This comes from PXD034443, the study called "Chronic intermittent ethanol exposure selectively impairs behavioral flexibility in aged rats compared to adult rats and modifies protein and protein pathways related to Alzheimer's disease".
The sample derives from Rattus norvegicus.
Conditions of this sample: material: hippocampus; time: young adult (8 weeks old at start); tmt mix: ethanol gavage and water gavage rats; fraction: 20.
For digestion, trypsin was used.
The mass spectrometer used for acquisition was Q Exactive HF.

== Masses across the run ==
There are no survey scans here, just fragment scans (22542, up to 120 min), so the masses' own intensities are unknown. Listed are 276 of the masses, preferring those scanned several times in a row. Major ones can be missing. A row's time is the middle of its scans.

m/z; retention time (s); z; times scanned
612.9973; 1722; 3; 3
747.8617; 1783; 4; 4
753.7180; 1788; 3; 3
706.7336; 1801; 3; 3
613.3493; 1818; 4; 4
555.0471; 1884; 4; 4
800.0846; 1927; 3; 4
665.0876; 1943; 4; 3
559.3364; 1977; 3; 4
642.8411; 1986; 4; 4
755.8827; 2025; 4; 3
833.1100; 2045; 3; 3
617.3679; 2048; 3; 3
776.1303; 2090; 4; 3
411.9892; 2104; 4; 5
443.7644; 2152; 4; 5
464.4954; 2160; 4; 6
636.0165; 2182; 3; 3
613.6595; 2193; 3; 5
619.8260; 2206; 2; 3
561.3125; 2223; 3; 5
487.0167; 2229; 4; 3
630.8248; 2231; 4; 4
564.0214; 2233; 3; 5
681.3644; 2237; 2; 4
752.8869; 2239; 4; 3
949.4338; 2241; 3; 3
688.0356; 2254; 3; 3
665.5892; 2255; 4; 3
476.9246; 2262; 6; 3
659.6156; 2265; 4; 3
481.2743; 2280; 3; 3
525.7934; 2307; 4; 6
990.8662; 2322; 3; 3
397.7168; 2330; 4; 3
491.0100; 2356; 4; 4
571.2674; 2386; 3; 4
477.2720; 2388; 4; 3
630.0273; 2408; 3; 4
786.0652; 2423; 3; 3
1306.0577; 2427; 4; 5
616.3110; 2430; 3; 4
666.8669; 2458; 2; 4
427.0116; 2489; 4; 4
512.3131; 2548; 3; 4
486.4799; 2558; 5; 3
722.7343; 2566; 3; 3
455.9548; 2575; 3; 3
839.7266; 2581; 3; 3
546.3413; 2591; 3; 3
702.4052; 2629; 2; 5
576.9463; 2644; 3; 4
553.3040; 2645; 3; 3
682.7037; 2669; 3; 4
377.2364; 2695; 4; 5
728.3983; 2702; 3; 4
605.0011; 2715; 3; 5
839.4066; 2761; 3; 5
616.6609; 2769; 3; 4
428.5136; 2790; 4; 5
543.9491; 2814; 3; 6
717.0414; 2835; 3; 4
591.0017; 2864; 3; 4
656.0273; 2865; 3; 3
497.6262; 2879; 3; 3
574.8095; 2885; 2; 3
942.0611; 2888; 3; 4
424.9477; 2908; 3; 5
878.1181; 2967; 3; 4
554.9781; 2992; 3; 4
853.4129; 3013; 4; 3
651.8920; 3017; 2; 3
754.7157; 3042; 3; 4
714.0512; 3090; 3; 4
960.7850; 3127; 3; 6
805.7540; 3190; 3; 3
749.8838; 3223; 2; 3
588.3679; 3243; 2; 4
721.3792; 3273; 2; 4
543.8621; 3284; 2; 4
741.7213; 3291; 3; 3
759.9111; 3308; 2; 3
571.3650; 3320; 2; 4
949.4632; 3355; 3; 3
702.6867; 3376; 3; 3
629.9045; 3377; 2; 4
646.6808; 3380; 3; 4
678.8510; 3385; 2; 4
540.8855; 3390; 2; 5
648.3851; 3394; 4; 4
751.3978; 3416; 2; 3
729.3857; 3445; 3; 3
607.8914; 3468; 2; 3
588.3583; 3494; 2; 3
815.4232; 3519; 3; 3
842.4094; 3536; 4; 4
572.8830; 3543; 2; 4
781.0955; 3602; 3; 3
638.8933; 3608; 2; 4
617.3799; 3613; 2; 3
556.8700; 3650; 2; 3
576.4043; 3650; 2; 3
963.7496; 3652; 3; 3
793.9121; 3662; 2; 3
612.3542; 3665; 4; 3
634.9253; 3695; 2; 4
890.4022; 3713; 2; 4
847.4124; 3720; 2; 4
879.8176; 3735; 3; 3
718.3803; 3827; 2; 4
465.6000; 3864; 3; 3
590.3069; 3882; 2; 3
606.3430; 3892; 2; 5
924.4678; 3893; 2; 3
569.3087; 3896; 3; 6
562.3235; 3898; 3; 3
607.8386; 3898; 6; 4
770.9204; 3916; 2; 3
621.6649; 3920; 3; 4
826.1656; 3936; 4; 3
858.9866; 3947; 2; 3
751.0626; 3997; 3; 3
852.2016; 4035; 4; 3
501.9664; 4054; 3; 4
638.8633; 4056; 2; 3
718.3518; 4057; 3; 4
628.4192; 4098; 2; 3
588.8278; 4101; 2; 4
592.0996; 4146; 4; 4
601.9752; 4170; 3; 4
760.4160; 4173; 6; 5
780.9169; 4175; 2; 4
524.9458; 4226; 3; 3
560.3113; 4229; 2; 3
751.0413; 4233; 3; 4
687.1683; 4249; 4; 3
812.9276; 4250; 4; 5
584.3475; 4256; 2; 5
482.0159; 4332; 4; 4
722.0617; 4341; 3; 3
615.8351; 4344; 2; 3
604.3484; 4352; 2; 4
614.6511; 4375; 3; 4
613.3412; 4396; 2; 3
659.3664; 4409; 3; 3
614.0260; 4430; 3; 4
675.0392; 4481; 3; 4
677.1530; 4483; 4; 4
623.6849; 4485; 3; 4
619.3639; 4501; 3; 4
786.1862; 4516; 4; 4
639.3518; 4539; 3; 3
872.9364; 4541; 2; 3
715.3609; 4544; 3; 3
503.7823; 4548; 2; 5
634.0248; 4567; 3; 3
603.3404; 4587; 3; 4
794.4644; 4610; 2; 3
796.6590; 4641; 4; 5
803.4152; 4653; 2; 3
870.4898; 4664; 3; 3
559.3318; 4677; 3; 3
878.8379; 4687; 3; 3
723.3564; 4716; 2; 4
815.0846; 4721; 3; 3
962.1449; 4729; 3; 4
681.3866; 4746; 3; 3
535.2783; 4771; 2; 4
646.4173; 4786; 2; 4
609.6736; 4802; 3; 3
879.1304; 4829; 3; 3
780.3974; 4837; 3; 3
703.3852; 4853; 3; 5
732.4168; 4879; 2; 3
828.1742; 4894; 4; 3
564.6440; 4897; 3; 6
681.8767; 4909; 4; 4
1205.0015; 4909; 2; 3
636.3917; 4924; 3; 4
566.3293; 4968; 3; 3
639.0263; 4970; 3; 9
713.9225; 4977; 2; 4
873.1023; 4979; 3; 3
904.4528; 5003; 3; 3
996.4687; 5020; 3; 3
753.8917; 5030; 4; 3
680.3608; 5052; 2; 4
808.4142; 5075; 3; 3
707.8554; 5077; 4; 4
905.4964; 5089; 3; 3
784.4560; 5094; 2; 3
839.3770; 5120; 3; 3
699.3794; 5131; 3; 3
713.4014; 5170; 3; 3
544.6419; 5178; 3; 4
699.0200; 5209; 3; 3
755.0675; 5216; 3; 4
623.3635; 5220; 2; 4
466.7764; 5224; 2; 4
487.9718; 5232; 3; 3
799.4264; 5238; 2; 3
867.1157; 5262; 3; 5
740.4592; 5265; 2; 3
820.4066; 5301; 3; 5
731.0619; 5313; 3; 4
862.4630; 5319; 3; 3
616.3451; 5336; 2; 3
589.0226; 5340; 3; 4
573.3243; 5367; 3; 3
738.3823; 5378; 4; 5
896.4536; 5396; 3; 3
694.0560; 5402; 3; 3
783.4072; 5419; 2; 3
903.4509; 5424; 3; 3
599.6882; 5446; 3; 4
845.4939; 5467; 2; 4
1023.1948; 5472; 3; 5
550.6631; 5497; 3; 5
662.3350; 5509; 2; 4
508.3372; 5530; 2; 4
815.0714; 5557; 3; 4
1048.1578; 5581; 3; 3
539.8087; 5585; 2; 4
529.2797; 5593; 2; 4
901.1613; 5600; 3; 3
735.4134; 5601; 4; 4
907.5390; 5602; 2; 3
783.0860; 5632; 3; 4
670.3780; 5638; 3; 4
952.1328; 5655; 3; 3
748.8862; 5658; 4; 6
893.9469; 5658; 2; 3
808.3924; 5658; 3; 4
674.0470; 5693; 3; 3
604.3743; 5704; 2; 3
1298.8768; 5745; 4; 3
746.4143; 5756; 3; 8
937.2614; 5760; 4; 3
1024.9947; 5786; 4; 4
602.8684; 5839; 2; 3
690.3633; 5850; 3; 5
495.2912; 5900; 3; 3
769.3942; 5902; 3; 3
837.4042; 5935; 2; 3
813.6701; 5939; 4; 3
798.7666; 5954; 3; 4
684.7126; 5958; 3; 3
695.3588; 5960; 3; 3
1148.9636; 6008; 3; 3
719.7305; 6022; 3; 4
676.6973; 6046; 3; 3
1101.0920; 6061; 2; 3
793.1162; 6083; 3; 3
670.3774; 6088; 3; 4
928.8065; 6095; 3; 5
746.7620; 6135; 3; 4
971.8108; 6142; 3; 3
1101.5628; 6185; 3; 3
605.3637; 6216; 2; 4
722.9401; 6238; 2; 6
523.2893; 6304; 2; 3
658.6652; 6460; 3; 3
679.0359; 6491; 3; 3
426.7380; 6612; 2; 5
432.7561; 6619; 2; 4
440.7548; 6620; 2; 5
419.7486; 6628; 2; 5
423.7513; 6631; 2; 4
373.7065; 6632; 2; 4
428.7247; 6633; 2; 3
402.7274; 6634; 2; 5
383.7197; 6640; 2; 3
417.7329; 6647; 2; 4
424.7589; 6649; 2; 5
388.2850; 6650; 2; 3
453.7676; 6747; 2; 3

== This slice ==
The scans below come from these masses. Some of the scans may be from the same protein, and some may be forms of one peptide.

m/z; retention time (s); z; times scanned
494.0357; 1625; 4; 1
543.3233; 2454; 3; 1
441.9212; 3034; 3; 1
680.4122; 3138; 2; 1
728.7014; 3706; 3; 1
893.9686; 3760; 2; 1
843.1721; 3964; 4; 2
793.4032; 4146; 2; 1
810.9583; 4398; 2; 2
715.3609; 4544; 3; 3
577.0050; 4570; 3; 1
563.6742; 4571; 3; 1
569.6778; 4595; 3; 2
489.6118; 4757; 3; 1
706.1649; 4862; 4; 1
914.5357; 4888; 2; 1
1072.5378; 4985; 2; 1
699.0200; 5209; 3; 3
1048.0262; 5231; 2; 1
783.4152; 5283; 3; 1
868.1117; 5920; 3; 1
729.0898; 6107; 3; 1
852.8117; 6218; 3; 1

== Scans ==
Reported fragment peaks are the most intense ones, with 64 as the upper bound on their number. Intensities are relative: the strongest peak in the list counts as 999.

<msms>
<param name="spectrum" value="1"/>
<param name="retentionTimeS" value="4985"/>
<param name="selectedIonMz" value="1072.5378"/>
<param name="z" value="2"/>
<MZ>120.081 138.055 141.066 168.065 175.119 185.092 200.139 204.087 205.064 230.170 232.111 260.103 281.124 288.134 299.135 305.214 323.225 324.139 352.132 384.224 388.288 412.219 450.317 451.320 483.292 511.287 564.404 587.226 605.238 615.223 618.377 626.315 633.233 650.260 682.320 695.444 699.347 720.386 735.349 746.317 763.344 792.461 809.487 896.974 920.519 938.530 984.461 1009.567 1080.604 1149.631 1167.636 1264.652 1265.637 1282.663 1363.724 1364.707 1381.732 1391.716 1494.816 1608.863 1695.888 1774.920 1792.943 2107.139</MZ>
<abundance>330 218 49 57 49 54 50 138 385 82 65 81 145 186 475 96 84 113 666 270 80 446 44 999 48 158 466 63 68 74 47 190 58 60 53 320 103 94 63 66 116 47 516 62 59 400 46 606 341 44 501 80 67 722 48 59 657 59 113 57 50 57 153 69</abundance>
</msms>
Match: M(+15.99)GFPSNIVDSAAENMIK(+304.21) (confidence 99%)
Fragment ions: 120.081 immonium F, 141.066 b2-CH4SO, 185.092 int(PS), 205.064 b2, 281.124 int(PSN-H2O), 288.134 b3-CH4SO, 299.135 int(PSN), 305.214 whole tag, 324.139 a3, 352.132 b3, 412.219 int(PSNI), 451.320 y1, 511.287 int(PSNIV), 564.404 y2, 626.315 int(PSNIVD), 633.233 b6-NH3, 650.260 b6, 695.444 y3, 699.347 b7-CH4SO, 735.349 a7, 746.317 b7-NH3, 763.344 b7, 792.461 y4-NH3, 809.487 y4, 896.974 y14++, 920.519 y5-H2O, 938.530 y5, 1009.567 y6, 1080.604 y7, 1149.631 y8-H2O, 1167.636 y8, 1264.652 y9-H2O, 1265.637 y9-NH3, 1282.663 y9, 1363.724 y10-H2O, 1364.707 y10-NH3, 1381.732 y10, 1494.816 y11, 1608.863 y12, 1695.888 y13, 1774.920 y14-H2O, 1792.943 y14

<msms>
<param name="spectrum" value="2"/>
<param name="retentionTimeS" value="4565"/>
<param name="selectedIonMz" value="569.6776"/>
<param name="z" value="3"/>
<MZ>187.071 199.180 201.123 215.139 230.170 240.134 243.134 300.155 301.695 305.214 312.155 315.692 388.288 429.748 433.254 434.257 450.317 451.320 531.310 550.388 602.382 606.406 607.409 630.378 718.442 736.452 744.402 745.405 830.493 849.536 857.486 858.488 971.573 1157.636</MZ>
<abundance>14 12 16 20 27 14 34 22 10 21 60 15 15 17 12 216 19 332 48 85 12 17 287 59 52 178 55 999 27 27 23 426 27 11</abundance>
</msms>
Match: (+304.21)-EPVDIIEGVK(+304.21) (confidence 99%)
Fragment ions: 187.071 int(EG), 215.139 int(IE-CO), 243.134 int(IE), 300.155 int(IEG), 305.214 whole tag, 312.155 int(PVD), 434.257 b1, 451.320 y1, 531.310 b2, 550.388 y2, 602.382 a3, 607.409 y3, 630.378 b3, 718.442 y4-H2O, 736.452 y4, 745.405 b4, 830.493 a5, 849.536 y5, 858.488 b5, 971.573 b6, 1157.636 b8

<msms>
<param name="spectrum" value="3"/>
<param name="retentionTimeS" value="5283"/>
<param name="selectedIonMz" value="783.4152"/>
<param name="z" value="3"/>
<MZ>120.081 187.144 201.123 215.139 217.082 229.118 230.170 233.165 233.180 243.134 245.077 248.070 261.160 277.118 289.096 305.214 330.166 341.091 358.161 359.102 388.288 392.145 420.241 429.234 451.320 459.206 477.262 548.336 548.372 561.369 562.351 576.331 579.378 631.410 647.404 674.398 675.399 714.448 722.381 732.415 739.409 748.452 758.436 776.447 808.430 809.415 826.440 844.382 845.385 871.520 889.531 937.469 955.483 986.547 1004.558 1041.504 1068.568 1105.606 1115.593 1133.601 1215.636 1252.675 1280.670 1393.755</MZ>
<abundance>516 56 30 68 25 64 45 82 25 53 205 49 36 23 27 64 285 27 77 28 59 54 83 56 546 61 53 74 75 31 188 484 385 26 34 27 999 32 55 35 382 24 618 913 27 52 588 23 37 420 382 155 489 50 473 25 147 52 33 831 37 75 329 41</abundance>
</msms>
Match: (+304.21)-DGVVTIDEFIESC(+57.02)QK(+304.21) (confidence 99%)
Fragment ions: 120.081 immonium F, 187.144 int(TI-CO), 201.123 int(VT), 215.139 int(TI), 217.082 int(ES), 229.118 int(ID), 233.165 int(FI-CO), 243.134 int(IE), 245.077 int(DE), 248.070 int(SC(+57.02)), 261.160 int(FI), 277.118 int(EF), 289.096 int(C(+57.02)Q), 305.214 whole tag, 330.166 int(TID), 358.161 int(IDE), 392.145 int(DEF), 420.241 b1, 429.234 int(VTID), 451.320 y1, 459.206 int(TIDE), 477.262 b2, 548.336 a3, 561.369 y2-H2O, 562.351 y2-NH3, 576.331 b3, 579.378 y2, 647.404 a4, 675.399 b4, 722.381 y3-NH3, 739.409 y3, 748.452 a5, 758.436 b5-H2O, 776.447 b5, 808.430 y4-H2O, 809.415 y4-NH3, 826.440 y4, 871.520 b6-H2O, 889.531 b6, 937.469 y5-H2O, 955.483 y5, 986.547 b7-H2O, 1004.558 b7, 1068.568 y6, 1105.606 a8, 1115.593 b8-H2O, 1133.601 b8, 1215.636 y7, 1252.675 a9, 1280.670 b9, 1393.755 b10

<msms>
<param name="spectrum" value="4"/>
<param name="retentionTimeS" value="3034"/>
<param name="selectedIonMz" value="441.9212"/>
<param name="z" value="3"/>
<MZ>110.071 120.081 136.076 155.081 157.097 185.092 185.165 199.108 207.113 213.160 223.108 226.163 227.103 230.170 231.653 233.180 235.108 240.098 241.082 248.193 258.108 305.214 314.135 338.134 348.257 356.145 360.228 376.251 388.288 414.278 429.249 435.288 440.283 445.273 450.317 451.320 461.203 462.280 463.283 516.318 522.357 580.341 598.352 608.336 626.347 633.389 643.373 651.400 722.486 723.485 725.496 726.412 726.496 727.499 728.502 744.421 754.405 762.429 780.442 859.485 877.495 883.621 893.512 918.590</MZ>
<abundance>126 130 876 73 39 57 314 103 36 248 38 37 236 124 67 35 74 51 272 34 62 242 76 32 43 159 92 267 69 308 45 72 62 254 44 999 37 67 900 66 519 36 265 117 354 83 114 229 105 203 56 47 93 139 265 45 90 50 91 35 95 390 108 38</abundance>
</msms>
Match: IVFSPEEAK(+304.21) (confidence 99%)
Fragment ions: 120.081 immonium F, 185.165 a2, 213.160 b2, 226.163 y1++, 305.214 whole tag, 314.135 int(SPE), 338.134 int(PEE-H2O), 356.145 int(PEE), 360.228 b3, 429.249 b4-H2O, 451.320 y1, 461.203 int(FSPE), 522.357 y2, 633.389 y3-H2O, 651.400 y3, 762.429 y4-H2O, 780.442 y4, 859.485 y5-H2O, 877.495 y5

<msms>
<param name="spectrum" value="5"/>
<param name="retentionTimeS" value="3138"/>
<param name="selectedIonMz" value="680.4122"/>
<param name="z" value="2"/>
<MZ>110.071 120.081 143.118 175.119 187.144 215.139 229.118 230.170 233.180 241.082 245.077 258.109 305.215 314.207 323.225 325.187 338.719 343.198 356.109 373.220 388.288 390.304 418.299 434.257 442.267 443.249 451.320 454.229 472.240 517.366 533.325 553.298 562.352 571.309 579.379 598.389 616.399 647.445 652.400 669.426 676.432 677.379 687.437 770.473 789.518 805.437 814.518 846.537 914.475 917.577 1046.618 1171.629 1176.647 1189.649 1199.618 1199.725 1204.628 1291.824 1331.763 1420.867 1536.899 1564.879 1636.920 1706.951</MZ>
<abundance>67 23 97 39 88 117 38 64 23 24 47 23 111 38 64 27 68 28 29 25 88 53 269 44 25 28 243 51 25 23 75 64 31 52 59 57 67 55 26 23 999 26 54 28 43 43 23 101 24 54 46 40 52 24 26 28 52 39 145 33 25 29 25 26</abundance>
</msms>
Match: TLVEAGLPQK(+304.21) (confidence 99%)
Fragment ions: 187.144 a2, 215.139 b2, 229.118 int(VE), 258.109 int(EAG), 305.215 whole tag, 314.207 b3, 443.249 b4, 451.320 y1, 553.298 b6-H2O, 562.352 y2-NH3, 571.309 b6, 579.379 y2, 676.432 y3, 789.518 y4, 846.537 y5, 917.577 y6, 1046.618 y7

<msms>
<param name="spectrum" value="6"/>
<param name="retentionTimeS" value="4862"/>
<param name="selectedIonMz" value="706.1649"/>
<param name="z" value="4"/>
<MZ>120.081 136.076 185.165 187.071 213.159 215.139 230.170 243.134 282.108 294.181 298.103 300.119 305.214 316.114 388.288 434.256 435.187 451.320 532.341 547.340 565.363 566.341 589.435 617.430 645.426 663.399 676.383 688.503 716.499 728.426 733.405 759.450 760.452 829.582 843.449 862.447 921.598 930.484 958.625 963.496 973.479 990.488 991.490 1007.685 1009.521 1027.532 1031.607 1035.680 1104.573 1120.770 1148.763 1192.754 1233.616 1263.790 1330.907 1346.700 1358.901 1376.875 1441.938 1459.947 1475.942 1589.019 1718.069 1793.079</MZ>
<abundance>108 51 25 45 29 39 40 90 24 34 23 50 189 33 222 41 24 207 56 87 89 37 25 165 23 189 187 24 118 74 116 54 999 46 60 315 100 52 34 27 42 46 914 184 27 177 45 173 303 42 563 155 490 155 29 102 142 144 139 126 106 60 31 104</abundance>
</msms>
Match: (+304.21)-EIEGEEIEIVLAK(+304.21)PPDK(+304.21) (confidence 99%)
Fragment ions: 185.165 int(IV-CO), 187.071 int(EG), 213.159 int(IV), 215.139 int(IE-CO), 243.134 int(IE), 298.103 int(EGE-H2O), 305.214 whole tag, 316.114 int(EGE), 434.256 b1, 451.320 y1, 547.340 b2, 566.341 y2, 617.430 int(LAK(+304.21)), 663.399 y3, 676.383 b3, 716.499 int(VLAK(+304.21)), 733.405 b4, 760.452 y4, 862.447 b5, 963.496 a6, 973.479 b6-H2O, 991.490 b6, 1031.607 b13++, 1104.573 b7, 1192.754 y5, 1233.616 b8, 1263.790 y6, 1346.700 b9, 1376.875 y7, 1475.942 y8, 1589.019 y9, 1718.069 y10

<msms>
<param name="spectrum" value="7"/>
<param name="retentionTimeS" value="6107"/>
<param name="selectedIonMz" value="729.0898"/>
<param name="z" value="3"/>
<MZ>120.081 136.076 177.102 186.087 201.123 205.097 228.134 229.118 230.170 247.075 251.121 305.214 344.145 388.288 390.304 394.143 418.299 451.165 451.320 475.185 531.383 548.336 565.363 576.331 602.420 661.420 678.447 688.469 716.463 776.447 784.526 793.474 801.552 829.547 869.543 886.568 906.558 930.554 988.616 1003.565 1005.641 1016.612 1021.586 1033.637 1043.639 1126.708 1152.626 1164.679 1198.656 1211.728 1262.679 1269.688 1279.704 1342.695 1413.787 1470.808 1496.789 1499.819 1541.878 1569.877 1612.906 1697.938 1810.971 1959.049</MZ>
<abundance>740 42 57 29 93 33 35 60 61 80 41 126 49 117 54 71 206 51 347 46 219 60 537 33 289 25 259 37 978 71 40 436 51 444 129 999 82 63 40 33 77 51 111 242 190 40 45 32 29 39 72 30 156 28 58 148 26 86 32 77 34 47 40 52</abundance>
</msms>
Match: (+304.21)-ILANLGFMDIDLNK(+304.21) (confidence 99%)
Fragment ions: 120.081 immonium F, 177.102 int(GF-CO), 186.087 int(AN), 201.123 int(DI-CO), 205.097 int(GF), 228.134 int(NL), 229.118 int(DI), 247.075 int(MD), 305.214 whole tag, 344.145 int(DID), 390.304 a1, 394.143 int(FMD), 418.299 b1, 451.165 int(GFMD), 451.320 y1, 475.185 int(MDID), 531.383 b2, 548.336 y2-NH3, 565.363 y2, 602.420 b3, 661.420 y3-NH3, 678.447 y3, 688.469 a4, 716.463 b4, 776.447 y4-NH3, 793.474 y4, 801.552 a5, 829.547 b5, 869.543 b6-NH3, 886.568 b6, 906.558 y5, 1005.641 a7, 1016.612 b7-NH3, 1021.586 y6, 1033.637 b7, 1152.626 y7, 1164.679 b8, 1262.679 b9-NH3, 1279.704 b9

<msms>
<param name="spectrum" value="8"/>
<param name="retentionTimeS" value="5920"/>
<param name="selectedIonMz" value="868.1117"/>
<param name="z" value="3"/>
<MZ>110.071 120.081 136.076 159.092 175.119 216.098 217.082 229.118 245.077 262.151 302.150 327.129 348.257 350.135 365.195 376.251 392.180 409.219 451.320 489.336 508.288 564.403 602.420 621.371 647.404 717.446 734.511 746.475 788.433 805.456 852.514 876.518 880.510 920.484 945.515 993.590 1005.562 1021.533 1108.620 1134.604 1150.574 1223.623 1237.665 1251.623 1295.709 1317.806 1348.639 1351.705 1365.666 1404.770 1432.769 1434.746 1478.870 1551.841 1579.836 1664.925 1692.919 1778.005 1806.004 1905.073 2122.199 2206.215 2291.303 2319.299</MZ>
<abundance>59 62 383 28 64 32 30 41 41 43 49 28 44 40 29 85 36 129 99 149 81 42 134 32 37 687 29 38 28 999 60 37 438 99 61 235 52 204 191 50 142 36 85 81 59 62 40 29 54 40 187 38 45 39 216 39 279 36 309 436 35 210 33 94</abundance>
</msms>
Match: (+304.21)-ALLDYLDENTETDPSLVFSR (confidence 99%)
Fragment ions: 120.081 immonium F, 136.076 immonium Y, 175.119 y1, 216.098 int(NT), 217.082 int(TD), 229.118 int(LD), 245.077 int(DE), 262.151 y2, 348.257 a1, 376.251 b1, 392.180 int(LDY), 409.219 y3, 489.336 b2, 508.288 y4, 602.420 b3, 621.371 y5, 717.446 b4, 788.433 y7-NH3, 805.456 y7, 852.514 a5, 880.510 b5, 920.484 y8, 993.590 b6, 1021.533 y9, 1108.620 b7, 1150.574 y10, 1237.665 b8, 1251.623 y11, 1348.639 y12-NH3, 1351.705 b9, 1365.666 y12, 1434.746 b10-H2O

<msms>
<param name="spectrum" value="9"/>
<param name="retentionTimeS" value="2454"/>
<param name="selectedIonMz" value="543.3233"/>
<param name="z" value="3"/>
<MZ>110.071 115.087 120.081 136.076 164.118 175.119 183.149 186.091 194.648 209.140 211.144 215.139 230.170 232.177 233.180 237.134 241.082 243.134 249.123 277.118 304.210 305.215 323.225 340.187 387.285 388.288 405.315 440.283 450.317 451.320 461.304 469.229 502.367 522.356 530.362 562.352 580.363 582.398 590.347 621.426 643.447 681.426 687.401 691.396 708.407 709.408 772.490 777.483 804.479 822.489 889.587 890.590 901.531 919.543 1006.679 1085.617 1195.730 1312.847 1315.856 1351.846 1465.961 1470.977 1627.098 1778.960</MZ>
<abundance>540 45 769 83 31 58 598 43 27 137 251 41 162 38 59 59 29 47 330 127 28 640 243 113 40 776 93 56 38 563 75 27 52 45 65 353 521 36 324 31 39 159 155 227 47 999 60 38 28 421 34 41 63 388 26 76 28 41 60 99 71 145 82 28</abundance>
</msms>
Match: FEK(+304.21)PLEEK(+304.21) (confidence 99%)
Fragment ions: 120.081 immonium F, 183.149 int(PL-CO), 211.144 int(PL), 215.139 int(LE-CO), 243.134 int(LE), 249.123 a2, 277.118 b2, 305.215 whole tag, 340.187 int(PLE), 451.320 y1, 469.229 int(PLEE), 502.367 int(K(+304.21)P-CO), 530.362 int(K(+304.21)P), 562.352 y2-H2O, 580.363 y2, 643.447 int(K(+304.21)PL), 681.426 a3, 691.396 y3-H2O, 772.490 int(EK(+304.21)PL), 804.479 y4-H2O, 822.489 y4, 1351.846 y6

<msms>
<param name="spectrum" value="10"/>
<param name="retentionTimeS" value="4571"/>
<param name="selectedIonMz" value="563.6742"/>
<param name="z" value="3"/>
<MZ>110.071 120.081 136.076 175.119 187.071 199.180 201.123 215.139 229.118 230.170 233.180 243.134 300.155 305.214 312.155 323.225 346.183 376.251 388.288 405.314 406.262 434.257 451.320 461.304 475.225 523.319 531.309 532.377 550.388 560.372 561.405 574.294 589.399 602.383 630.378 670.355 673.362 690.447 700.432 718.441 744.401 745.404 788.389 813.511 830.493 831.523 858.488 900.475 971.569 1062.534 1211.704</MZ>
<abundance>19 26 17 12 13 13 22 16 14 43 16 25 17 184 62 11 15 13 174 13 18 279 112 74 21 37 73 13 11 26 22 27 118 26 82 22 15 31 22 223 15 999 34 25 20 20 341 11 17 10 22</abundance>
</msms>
Relative to scan 2, the neutral mass is about 18.01 Da lighter. The peaks in common include that scan's b1, b2, b3, b4, b5, b6, y1 and y2. Moved by the same mass: that scan's y4 to 718.441, y5 to 831.523.
Match: (+304.21)-EPVDIIE(-18.01)GVK(+304.21) (confidence 55%)
Fragment ions: 201.123 int(DI-CO), 229.118 int(DI), 305.214 whole tag, 312.155 int(PVD), 406.262 a1, 434.257 b1, 451.320 y1, 531.309 b2, 532.377 y2-H2O, 550.388 y2, 589.399 y3-H2O, 602.383 a3, 630.378 b3, 700.432 y4-H2O, 718.441 y4, 745.404 b4, 813.511 y5-H2O, 830.493 a5, 831.523 y5, 858.488 b5, 971.569 b6

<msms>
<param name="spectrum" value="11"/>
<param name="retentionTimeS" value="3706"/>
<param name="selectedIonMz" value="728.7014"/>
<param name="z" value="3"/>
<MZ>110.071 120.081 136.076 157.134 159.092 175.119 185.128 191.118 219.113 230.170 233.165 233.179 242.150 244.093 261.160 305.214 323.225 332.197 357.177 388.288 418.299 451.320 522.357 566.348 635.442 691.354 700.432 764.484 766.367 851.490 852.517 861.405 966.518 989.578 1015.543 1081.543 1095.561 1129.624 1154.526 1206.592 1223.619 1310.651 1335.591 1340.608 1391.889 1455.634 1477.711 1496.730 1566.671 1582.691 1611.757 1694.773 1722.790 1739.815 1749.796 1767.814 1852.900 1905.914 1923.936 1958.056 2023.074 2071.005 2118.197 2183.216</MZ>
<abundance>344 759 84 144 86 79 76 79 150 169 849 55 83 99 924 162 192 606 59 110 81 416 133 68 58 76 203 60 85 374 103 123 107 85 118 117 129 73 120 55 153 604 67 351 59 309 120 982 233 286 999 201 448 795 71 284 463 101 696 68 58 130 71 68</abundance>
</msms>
Match: IFALQDWSQEDERDK(+304.21) (confidence 99%)
Fragment ions: 120.081 immonium F, 157.134 int(AL-CO), 159.092 immonium W, 185.128 int(AL), 191.118 int(FA-CO), 219.113 int(FA), 233.165 a2, 242.150 int(LQ), 244.093 int(QD), 261.160 b2, 305.214 whole tag, 332.197 b3, 357.177 int(LQD), 451.320 y1, 566.348 y2, 851.490 y4, 861.405 y11-H2O++, 966.518 y5, 1095.561 y6, 1206.592 y7-NH3, 1223.619 y7, 1310.651 y8, 1496.730 y9, 1611.757 y10, 1722.790 y11-NH3, 1739.815 y11, 1852.900 y12, 1905.914 y13-H2O, 1923.936 y13, 2071.005 y14

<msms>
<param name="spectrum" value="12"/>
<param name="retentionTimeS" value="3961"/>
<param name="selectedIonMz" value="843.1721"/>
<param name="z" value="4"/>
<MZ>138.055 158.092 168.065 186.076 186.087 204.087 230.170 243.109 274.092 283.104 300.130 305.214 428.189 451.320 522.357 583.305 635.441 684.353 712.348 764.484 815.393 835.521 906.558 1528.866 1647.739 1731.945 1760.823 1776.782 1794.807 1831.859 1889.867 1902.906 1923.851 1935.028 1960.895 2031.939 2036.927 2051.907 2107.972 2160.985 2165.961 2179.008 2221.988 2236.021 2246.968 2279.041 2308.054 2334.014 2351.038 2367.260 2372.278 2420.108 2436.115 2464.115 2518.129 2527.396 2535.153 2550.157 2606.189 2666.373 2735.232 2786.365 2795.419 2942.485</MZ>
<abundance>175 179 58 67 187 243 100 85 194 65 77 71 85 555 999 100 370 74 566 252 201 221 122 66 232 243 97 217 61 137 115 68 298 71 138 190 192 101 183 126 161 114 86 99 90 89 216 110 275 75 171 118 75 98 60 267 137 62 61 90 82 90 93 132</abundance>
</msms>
Match: (+304.21)-NANQFEGNDRYEGYC(+57.02)VELAAEIAK(+304.21) (confidence 90%)
Fragment ions: 305.214 whole tag, 451.320 y1, 522.357 y2, 635.441 y3, 764.484 y4, 835.521 y5, 906.558 y6, 2221.988 b16, 2334.014 b17-NH3, 2351.038 b17, 2436.115 a18, 2464.115 b18, 2518.129 b19-NH3, 2535.153 b19, 2606.189 b20, 2735.232 b21

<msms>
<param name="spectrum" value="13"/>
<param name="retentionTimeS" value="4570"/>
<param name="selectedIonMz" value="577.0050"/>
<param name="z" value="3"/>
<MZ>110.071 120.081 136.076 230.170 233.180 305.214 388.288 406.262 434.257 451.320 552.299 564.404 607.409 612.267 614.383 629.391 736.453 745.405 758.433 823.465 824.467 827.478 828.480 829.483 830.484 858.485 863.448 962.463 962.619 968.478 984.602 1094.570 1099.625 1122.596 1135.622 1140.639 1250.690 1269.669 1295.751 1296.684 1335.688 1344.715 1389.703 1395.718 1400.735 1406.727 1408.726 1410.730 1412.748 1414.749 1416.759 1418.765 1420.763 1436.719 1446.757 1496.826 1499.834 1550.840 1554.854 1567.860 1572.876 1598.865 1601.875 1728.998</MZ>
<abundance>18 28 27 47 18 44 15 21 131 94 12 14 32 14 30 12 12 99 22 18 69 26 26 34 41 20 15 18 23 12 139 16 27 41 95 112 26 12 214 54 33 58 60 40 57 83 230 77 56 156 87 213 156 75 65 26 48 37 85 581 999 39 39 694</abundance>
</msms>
Match: (+304.21)-EPVDIIEGVK(+304.21), carrying a sodium ion in place of a proton (+21.982 Da) at an undetermined site (confidence 40%)
Fragment ions: 305.214 whole tag, 406.262 a1, 434.257 b1, 451.320 y1, 607.409 y3, 745.405 b4, 758.433 y4, 858.485 b5, 984.602 y6, 1099.625 y7, 1122.596 b7, 1295.751 y9, 1728.998 precursor

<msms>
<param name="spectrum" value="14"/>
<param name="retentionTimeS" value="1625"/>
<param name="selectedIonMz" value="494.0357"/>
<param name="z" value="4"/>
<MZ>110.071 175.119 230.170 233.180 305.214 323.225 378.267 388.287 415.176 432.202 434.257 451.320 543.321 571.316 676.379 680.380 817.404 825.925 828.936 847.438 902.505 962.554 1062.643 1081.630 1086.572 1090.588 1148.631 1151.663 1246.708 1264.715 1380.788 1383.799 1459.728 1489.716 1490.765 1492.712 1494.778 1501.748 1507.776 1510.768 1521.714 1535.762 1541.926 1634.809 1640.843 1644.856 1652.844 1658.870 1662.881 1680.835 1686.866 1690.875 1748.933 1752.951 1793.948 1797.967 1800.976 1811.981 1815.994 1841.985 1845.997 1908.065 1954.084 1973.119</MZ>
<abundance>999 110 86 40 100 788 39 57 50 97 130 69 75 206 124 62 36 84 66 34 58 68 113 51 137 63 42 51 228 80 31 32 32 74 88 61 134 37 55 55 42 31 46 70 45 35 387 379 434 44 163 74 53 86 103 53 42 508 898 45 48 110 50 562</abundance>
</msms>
Match: (+304.21)-ELERYRHFSK(+304.21) (confidence 55%)
Fragment ions: 110.071 immonium H, 305.214 whole tag, 434.257 b1, 451.320 y1, 571.316 y6++, 676.379 b3, 1151.663 b6, 1973.119 precursor

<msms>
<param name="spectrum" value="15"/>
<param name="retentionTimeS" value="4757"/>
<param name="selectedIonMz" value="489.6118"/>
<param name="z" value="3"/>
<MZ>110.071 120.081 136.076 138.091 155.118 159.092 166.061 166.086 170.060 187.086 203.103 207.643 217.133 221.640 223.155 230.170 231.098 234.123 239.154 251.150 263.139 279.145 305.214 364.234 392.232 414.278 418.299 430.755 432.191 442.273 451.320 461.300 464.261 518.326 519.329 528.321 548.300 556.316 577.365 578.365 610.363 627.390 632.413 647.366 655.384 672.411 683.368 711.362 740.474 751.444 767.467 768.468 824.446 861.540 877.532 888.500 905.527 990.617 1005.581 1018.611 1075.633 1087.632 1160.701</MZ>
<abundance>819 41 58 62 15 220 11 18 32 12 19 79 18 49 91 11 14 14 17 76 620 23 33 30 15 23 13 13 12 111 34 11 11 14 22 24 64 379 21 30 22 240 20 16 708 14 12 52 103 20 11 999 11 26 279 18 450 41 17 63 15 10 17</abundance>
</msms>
Match: (+304.21)-HNVLHLWPF (confidence 99%)
Fragment ions: 110.071 immonium H, 120.081 immonium F, 159.092 immonium W, 166.086 y1, 221.640 b1++, 223.155 int(LH-CO), 251.150 int(LH), 263.139 y2, 305.214 whole tag, 364.234 int(LHL), 414.278 a1, 442.273 b1, 464.261 int(NVLH), 528.321 a2, 556.316 b2, 627.390 a3, 655.384 b3, 740.474 a4, 751.444 b4-NH3, 768.468 b4, 877.532 a5, 888.500 b5-NH3, 905.527 b5, 990.617 a6, 1018.611 b6

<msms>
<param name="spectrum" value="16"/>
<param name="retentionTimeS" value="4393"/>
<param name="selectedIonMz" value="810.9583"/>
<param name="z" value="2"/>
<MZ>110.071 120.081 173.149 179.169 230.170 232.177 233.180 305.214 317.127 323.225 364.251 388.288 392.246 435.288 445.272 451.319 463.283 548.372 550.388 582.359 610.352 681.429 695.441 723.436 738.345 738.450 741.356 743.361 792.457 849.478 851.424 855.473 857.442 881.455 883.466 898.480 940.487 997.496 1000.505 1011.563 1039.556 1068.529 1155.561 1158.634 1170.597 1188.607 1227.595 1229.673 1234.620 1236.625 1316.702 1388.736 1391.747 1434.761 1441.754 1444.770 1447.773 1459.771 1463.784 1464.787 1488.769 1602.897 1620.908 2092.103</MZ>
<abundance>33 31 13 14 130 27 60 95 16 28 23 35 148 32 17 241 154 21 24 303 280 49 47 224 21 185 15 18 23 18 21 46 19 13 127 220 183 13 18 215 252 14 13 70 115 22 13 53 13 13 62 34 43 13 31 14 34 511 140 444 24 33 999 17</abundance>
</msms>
Match: (+304.21)-SAFLC(+57.02)GVMK(+304.21) (confidence 99%)
Fragment ions: 120.081 immonium F, 305.214 whole tag, 317.127 int(C(+57.02)GV), 364.251 a1, 392.246 b1, 435.288 a2, 445.272 b2-H2O, 451.319 y1, 463.283 b2, 582.359 y2, 610.352 b3, 681.429 y3, 695.441 a4, 723.436 b4, 738.450 y4, 855.473 a5, 881.455 y5-NH3, 883.466 b5, 898.480 y5, 940.487 b6, 1011.563 y6, 1039.556 b7, 1158.634 y7, 1170.597 b8, 1229.673 y8, 1620.908 precursor

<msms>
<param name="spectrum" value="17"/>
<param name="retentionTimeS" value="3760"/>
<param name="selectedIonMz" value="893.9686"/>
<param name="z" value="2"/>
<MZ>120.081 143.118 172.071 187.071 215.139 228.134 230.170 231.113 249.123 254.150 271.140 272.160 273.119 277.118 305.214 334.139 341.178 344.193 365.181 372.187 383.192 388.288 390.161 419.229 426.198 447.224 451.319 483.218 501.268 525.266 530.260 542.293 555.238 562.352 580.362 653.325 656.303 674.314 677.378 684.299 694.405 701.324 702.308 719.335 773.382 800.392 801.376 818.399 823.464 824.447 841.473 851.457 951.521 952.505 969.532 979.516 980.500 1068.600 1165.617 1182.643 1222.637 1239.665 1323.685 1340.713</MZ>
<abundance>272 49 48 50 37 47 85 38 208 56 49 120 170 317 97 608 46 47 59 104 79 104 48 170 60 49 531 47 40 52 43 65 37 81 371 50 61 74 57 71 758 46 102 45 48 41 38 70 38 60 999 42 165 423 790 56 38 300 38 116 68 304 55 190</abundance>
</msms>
Match: FEGLTGNVQFNEK(+304.21) (confidence 99%)
Fragment ions: 120.081 immonium F, 172.071 int(GN), 187.071 int(EG), 215.139 int(LT), 228.134 int(VQ), 249.123 a2, 254.150 int(GLT-H2O), 271.140 int(GNV), 272.160 int(GLT), 273.119 int(TGN), 277.118 b2, 305.214 whole tag, 334.139 b3, 372.187 int(TGNV), 419.229 a4, 447.224 b4, 451.319 y1, 530.260 b5-H2O, 562.352 y2-H2O, 580.362 y2, 677.378 y3-NH3, 694.405 y3, 701.324 b7-H2O, 702.308 b7-NH3, 719.335 b7, 800.392 b8-H2O, 801.376 b8-NH3, 818.399 b8, 823.464 y4-H2O, 824.447 y4-NH3, 841.473 y4, 951.521 y5-H2O, 952.505 y5-NH3, 969.532 y5, 1068.600 y6, 1165.617 y7-NH3, 1182.643 y7, 1222.637 y8-NH3, 1239.665 y8, 1323.685 y9-NH3, 1340.713 y9

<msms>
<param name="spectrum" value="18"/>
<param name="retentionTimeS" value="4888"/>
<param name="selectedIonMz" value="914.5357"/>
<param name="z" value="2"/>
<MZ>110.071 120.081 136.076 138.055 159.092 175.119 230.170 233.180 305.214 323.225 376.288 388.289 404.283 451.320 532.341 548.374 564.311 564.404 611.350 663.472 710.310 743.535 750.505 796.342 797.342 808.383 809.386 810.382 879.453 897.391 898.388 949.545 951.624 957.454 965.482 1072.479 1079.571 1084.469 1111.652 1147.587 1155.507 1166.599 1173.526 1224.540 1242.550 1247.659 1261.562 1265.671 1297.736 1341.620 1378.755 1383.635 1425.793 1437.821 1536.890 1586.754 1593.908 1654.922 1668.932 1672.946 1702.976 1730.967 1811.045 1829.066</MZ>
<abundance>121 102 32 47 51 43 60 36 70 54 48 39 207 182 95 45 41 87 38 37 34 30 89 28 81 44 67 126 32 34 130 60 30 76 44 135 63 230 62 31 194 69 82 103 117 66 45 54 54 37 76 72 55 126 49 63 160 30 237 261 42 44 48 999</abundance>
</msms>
Match: (+304.21)-VQWC(+57.02)SLSVIK(+304.21) (confidence 99%)
Fragment ions: 159.092 immonium W, 305.214 whole tag, 376.288 a1, 404.283 b1, 451.320 y1, 532.341 b2, 564.404 y2, 663.472 y3, 750.505 y4, 965.482 b5, 1147.587 b7-H2O

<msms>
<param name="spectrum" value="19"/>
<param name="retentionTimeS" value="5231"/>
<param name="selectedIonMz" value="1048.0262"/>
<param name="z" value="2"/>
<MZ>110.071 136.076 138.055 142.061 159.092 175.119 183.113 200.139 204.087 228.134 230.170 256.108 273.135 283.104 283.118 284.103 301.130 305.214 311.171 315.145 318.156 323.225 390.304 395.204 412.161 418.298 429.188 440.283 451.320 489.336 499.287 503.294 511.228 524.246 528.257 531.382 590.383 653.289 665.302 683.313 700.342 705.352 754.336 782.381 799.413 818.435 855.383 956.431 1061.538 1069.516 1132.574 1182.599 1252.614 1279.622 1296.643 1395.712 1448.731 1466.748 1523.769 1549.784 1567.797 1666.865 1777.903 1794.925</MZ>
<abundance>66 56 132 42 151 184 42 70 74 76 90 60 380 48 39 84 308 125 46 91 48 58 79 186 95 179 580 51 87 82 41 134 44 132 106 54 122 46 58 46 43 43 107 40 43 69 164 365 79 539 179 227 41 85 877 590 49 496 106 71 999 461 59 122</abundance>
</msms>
Match: NWQVTAVNILTTTEEGYR (confidence 99%)
Fragment ions: 136.076 immonium Y, 159.092 immonium W, 175.119 y1, 200.139 int(QV-CO), 228.134 int(QV), 273.135 a2, 283.118 b2-H2O, 284.103 b2-NH3, 301.130 b2, 315.145 int(WQ), 395.204 y3, 412.161 b3-NH3, 429.188 b3, 511.228 b4-NH3, 524.246 y4, 528.257 b4, 653.289 y5, 683.313 b6-NH3, 700.342 b6, 754.336 y6, 782.381 b7-NH3, 799.413 b7, 855.383 y7, 956.431 y8, 1069.516 y9, 1182.599 y10, 1279.622 y11-NH3, 1296.643 y11, 1395.712 y12, 1448.731 y13-H2O, 1466.748 y13, 1549.784 y14-H2O, 1567.797 y14, 1666.865 y15, 1777.903 y16-NH3, 1794.925 y16

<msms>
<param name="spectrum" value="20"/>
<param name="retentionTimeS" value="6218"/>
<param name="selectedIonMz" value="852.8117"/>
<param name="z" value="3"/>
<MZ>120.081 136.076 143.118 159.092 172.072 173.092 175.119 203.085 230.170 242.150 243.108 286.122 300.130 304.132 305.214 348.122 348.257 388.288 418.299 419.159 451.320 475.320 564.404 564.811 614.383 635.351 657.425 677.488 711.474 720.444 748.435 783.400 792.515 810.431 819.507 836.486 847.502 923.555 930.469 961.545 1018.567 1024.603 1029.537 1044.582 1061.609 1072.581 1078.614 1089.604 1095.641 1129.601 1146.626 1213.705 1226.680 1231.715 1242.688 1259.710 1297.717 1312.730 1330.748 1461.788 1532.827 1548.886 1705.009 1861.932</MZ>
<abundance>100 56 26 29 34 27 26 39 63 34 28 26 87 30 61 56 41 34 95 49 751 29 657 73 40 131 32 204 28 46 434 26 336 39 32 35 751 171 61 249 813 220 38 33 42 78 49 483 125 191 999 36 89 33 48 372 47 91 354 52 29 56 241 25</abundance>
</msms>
Match: (+304.21)-IGC(+57.02)LVNGAGLAMATMDIIK(+304.21) (confidence 99%)
Fragment ions: 172.072 int(NG), 173.092 int(AT), 203.085 int(AM), 242.150 int(AGL), 243.108 int(NGA), 286.122 int(MAT-H2O), 300.130 int(NGAG), 304.132 int(MAT), 305.214 whole tag, 348.122 int(TMD), 418.299 b1, 419.159 int(ATMD), 451.320 y1, 475.320 b2, 564.404 y2, 635.351 b3, 677.488 y3, 720.444 a4, 748.435 b4, 792.515 y4, 819.507 a5, 847.502 b5, 923.555 y5, 961.545 b6, 1018.567 b7, 1024.603 y6, 1061.609 a8, 1072.581 b8-NH3, 1078.614 y7-NH3, 1089.604 b8, 1095.641 y7, 1129.601 b9-NH3, 1146.626 b9, 1226.680 y8, 1231.715 a10, 1242.688 b10-NH3, 1259.710 b10, 1297.717 y9, 1312.730 b11-H2O, 1330.748 b11, 1461.788 b12, 1532.827 b13, 1861.932 b16-H2O

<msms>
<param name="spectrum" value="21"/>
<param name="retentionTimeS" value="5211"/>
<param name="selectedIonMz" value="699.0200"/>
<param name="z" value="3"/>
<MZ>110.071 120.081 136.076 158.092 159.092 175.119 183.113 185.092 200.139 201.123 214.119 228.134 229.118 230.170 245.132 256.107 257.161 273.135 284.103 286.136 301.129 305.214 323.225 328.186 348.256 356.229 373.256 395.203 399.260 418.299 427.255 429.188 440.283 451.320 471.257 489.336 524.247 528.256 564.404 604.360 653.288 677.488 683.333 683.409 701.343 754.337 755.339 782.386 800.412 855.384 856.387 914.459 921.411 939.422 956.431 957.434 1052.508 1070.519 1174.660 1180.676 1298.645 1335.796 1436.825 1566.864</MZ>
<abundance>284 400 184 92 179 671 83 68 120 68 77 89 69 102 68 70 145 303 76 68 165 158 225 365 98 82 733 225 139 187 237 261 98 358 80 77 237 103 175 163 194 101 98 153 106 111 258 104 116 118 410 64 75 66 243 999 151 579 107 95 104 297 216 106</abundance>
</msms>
Same neutral mass as scan 19, at another charge and at about the same time. Recurring here: scan 19's b4, y1, y3, y4, y5, y6, y7 and y8.
Match: NWQVTAVNILTTTEEGYR (confidence 99%)
Fragment ions: 136.076 immonium Y, 158.092 y1-NH3, 159.092 immonium W, 175.119 y1, 273.135 a2, 284.103 b2-NH3, 301.129 b2, 395.203 y3, 429.188 b3, 440.283 int(VNIL), 524.247 y4, 528.256 b4, 653.288 y5, 754.337 y6, 782.386 b7-NH3, 855.384 y7, 956.431 y8

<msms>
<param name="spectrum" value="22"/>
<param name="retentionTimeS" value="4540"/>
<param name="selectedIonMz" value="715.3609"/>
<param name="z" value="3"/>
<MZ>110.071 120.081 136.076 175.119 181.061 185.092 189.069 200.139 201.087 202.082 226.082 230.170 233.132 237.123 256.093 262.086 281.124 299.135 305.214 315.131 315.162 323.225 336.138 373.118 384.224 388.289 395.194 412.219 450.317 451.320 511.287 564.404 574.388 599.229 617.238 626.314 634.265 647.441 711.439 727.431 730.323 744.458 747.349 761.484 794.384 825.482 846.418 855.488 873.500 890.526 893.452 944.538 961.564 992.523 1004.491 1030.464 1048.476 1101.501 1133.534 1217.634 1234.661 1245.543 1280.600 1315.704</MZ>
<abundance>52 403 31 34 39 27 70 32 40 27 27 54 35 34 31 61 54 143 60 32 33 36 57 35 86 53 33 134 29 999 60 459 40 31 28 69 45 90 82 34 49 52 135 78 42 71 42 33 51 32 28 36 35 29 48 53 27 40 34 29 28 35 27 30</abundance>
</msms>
Match: MGFPSNIVDSAAENM(+15.99)IK(+304.21) (confidence 99%)
Fragment ions: 120.081 immonium F, 185.092 int(PS), 189.069 b2, 201.087 int(AE), 202.082 int(SN), 262.086 int(NM(+15.99)), 281.124 int(PSN-H2O), 299.135 int(PSN), 305.214 whole tag, 315.131 int(AEN), 336.138 b3, 412.219 int(PSNI), 451.320 y1, 511.287 int(PSNIV), 564.404 y2, 617.238 b6-NH3, 626.314 int(PSNIVD), 634.265 b6, 647.441 y3-CH4SO, 711.439 y3, 730.323 b7-NH3, 747.349 b7, 761.484 y4-CH4SO, 825.482 y4, 846.418 b8, 890.526 y5-CH4SO, 961.564 y6-CH4SO, 1030.464 b10-H2O, 1048.476 b10, 1101.501 b11-H2O, 1234.661 y9-CH4SO

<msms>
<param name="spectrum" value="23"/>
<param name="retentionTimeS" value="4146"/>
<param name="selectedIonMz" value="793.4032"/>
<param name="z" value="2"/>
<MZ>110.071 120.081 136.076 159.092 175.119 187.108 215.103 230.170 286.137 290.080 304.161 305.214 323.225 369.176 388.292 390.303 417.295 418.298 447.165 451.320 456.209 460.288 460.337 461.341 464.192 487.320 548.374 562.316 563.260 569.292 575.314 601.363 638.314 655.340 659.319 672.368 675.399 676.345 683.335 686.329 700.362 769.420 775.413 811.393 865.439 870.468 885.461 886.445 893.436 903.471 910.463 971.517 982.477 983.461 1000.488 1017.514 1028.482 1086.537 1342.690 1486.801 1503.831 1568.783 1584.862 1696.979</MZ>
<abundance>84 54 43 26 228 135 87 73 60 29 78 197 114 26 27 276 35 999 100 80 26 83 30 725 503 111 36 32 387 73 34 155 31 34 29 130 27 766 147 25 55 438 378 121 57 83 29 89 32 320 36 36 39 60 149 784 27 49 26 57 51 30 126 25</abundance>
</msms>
Match: (+304.21)-IC(+47.98)NQVLVC(+57.02)ER (confidence 90%)
Fragment ions: 175.119 y1, 290.080 int(C(+57.02)E), 304.161 y2, 305.214 whole tag, 390.303 a1, 418.298 b1, 447.165 y3-NH3, 464.192 y3, 563.260 y4, 569.292 b2, 655.340 a3, 659.319 y5-NH3, 676.345 y5, 683.335 b3, 775.413 y6, 811.393 b4, 885.461 y7-H2O, 886.445 y7-NH3, 893.436 b5-NH3, 903.471 y7, 910.463 b5, 1000.488 y8-NH3, 1017.514 y8

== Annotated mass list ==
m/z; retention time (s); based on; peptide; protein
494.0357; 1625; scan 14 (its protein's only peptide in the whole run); (+304.21)-ELERYRHFSK(+304.21) (uncertain); Filip1l, if the peptide is right (rests on one peptide)
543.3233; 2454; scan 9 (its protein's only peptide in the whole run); FEK(+304.21)PLEEK(+304.21); Serbp1 (rests on one peptide)
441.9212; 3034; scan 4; IVFSPEEAK(+304.21); Sucla2
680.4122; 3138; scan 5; TLVEAGLPQK(+304.21); Hnrnpr
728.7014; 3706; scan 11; IFALQDWSQEDERDK(+304.21); Sucla2
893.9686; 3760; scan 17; FEGLTGNVQFNEK(+304.21); Gria1
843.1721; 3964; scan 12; (+304.21)-NANQFEGNDRYEGYC(+57.02)VELAAEIAK(+304.21); Gria1
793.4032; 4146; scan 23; (+304.21)-IC(+47.98)NQVLVC(+57.02)ER; Sucla2
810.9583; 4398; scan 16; (+304.21)-SAFLC(+57.02)GVMK(+304.21); Hnrnpr
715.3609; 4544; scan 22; MGFPSNIVDSAAENM(+15.99)IK(+304.21); Sucla2
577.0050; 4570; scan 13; (+304.21)-EPVDIIEGVK(+304.21), carrying a sodium ion in place of a proton (+21.982 Da) at an undetermined site (only a guess); Sucla2, if the peptide is right
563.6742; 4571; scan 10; (+304.21)-EPVDIIE(-18.01)GVK(+304.21) (uncertain); Sucla2, if the peptide is right
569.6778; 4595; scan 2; (+304.21)-EPVDIIEGVK(+304.21); Sucla2
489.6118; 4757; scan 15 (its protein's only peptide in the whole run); (+304.21)-HNVLHLWPF; Mical1 (rests on one peptide)
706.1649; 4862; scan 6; (+304.21)-EIEGEEIEIVLAK(+304.21)PPDK(+304.21); Hnrnpr
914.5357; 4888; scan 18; (+304.21)-VQWC(+57.02)SLSVIK(+304.21); Myo6
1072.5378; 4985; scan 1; M(+15.99)GFPSNIVDSAAENMIK(+304.21); Sucla2
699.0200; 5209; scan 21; NWQVTAVNILTTTEEGYR; Gria1
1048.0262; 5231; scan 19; NWQVTAVNILTTTEEGYR; Gria1
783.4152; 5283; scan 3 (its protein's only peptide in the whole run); (+304.21)-DGVVTIDEFIESC(+57.02)QK(+304.21); Kcnip4 (rests on one peptide)
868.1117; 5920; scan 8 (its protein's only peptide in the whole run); (+304.21)-ALLDYLDENTETDPSLVFSR; Nipbl (rests on one peptide)
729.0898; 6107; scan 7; (+304.21)-ILANLGFMDIDLNK(+304.21); Gria1
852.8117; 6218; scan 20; (+304.21)-IGC(+57.02)LVNGAGLAMATMDIIK(+304.21); Sucla2

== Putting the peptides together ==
- Scans 1, 2, 4, 11, 20, 22 and 23: 6 peptides of Succinate--CoA ligase [ADP-forming] subunit beta, mitochondrial (Sucla2, A0A8I6A1U8). These scans cover residues 123-131, 153-162, 208-217, 228-244, 276-290 and 306-324 of its 451 residues. Scans 10 and 13 may belong here too.
- Scans 5, 6 and 16: 3 peptides of Heterogeneous nuclear ribonucleoprotein Q (Hnrnpr, Q566E4). These scans cover residues 32-41, 95-103 and 398-414 of its 632 residues.
- Scans 7, 12, 17, 19 and 21: 4 peptides of Glutamate receptor 1 (Gria1, P19490). These scans cover residues 169-186, 229-242, 346-358 and 425-448 of its 907 residues.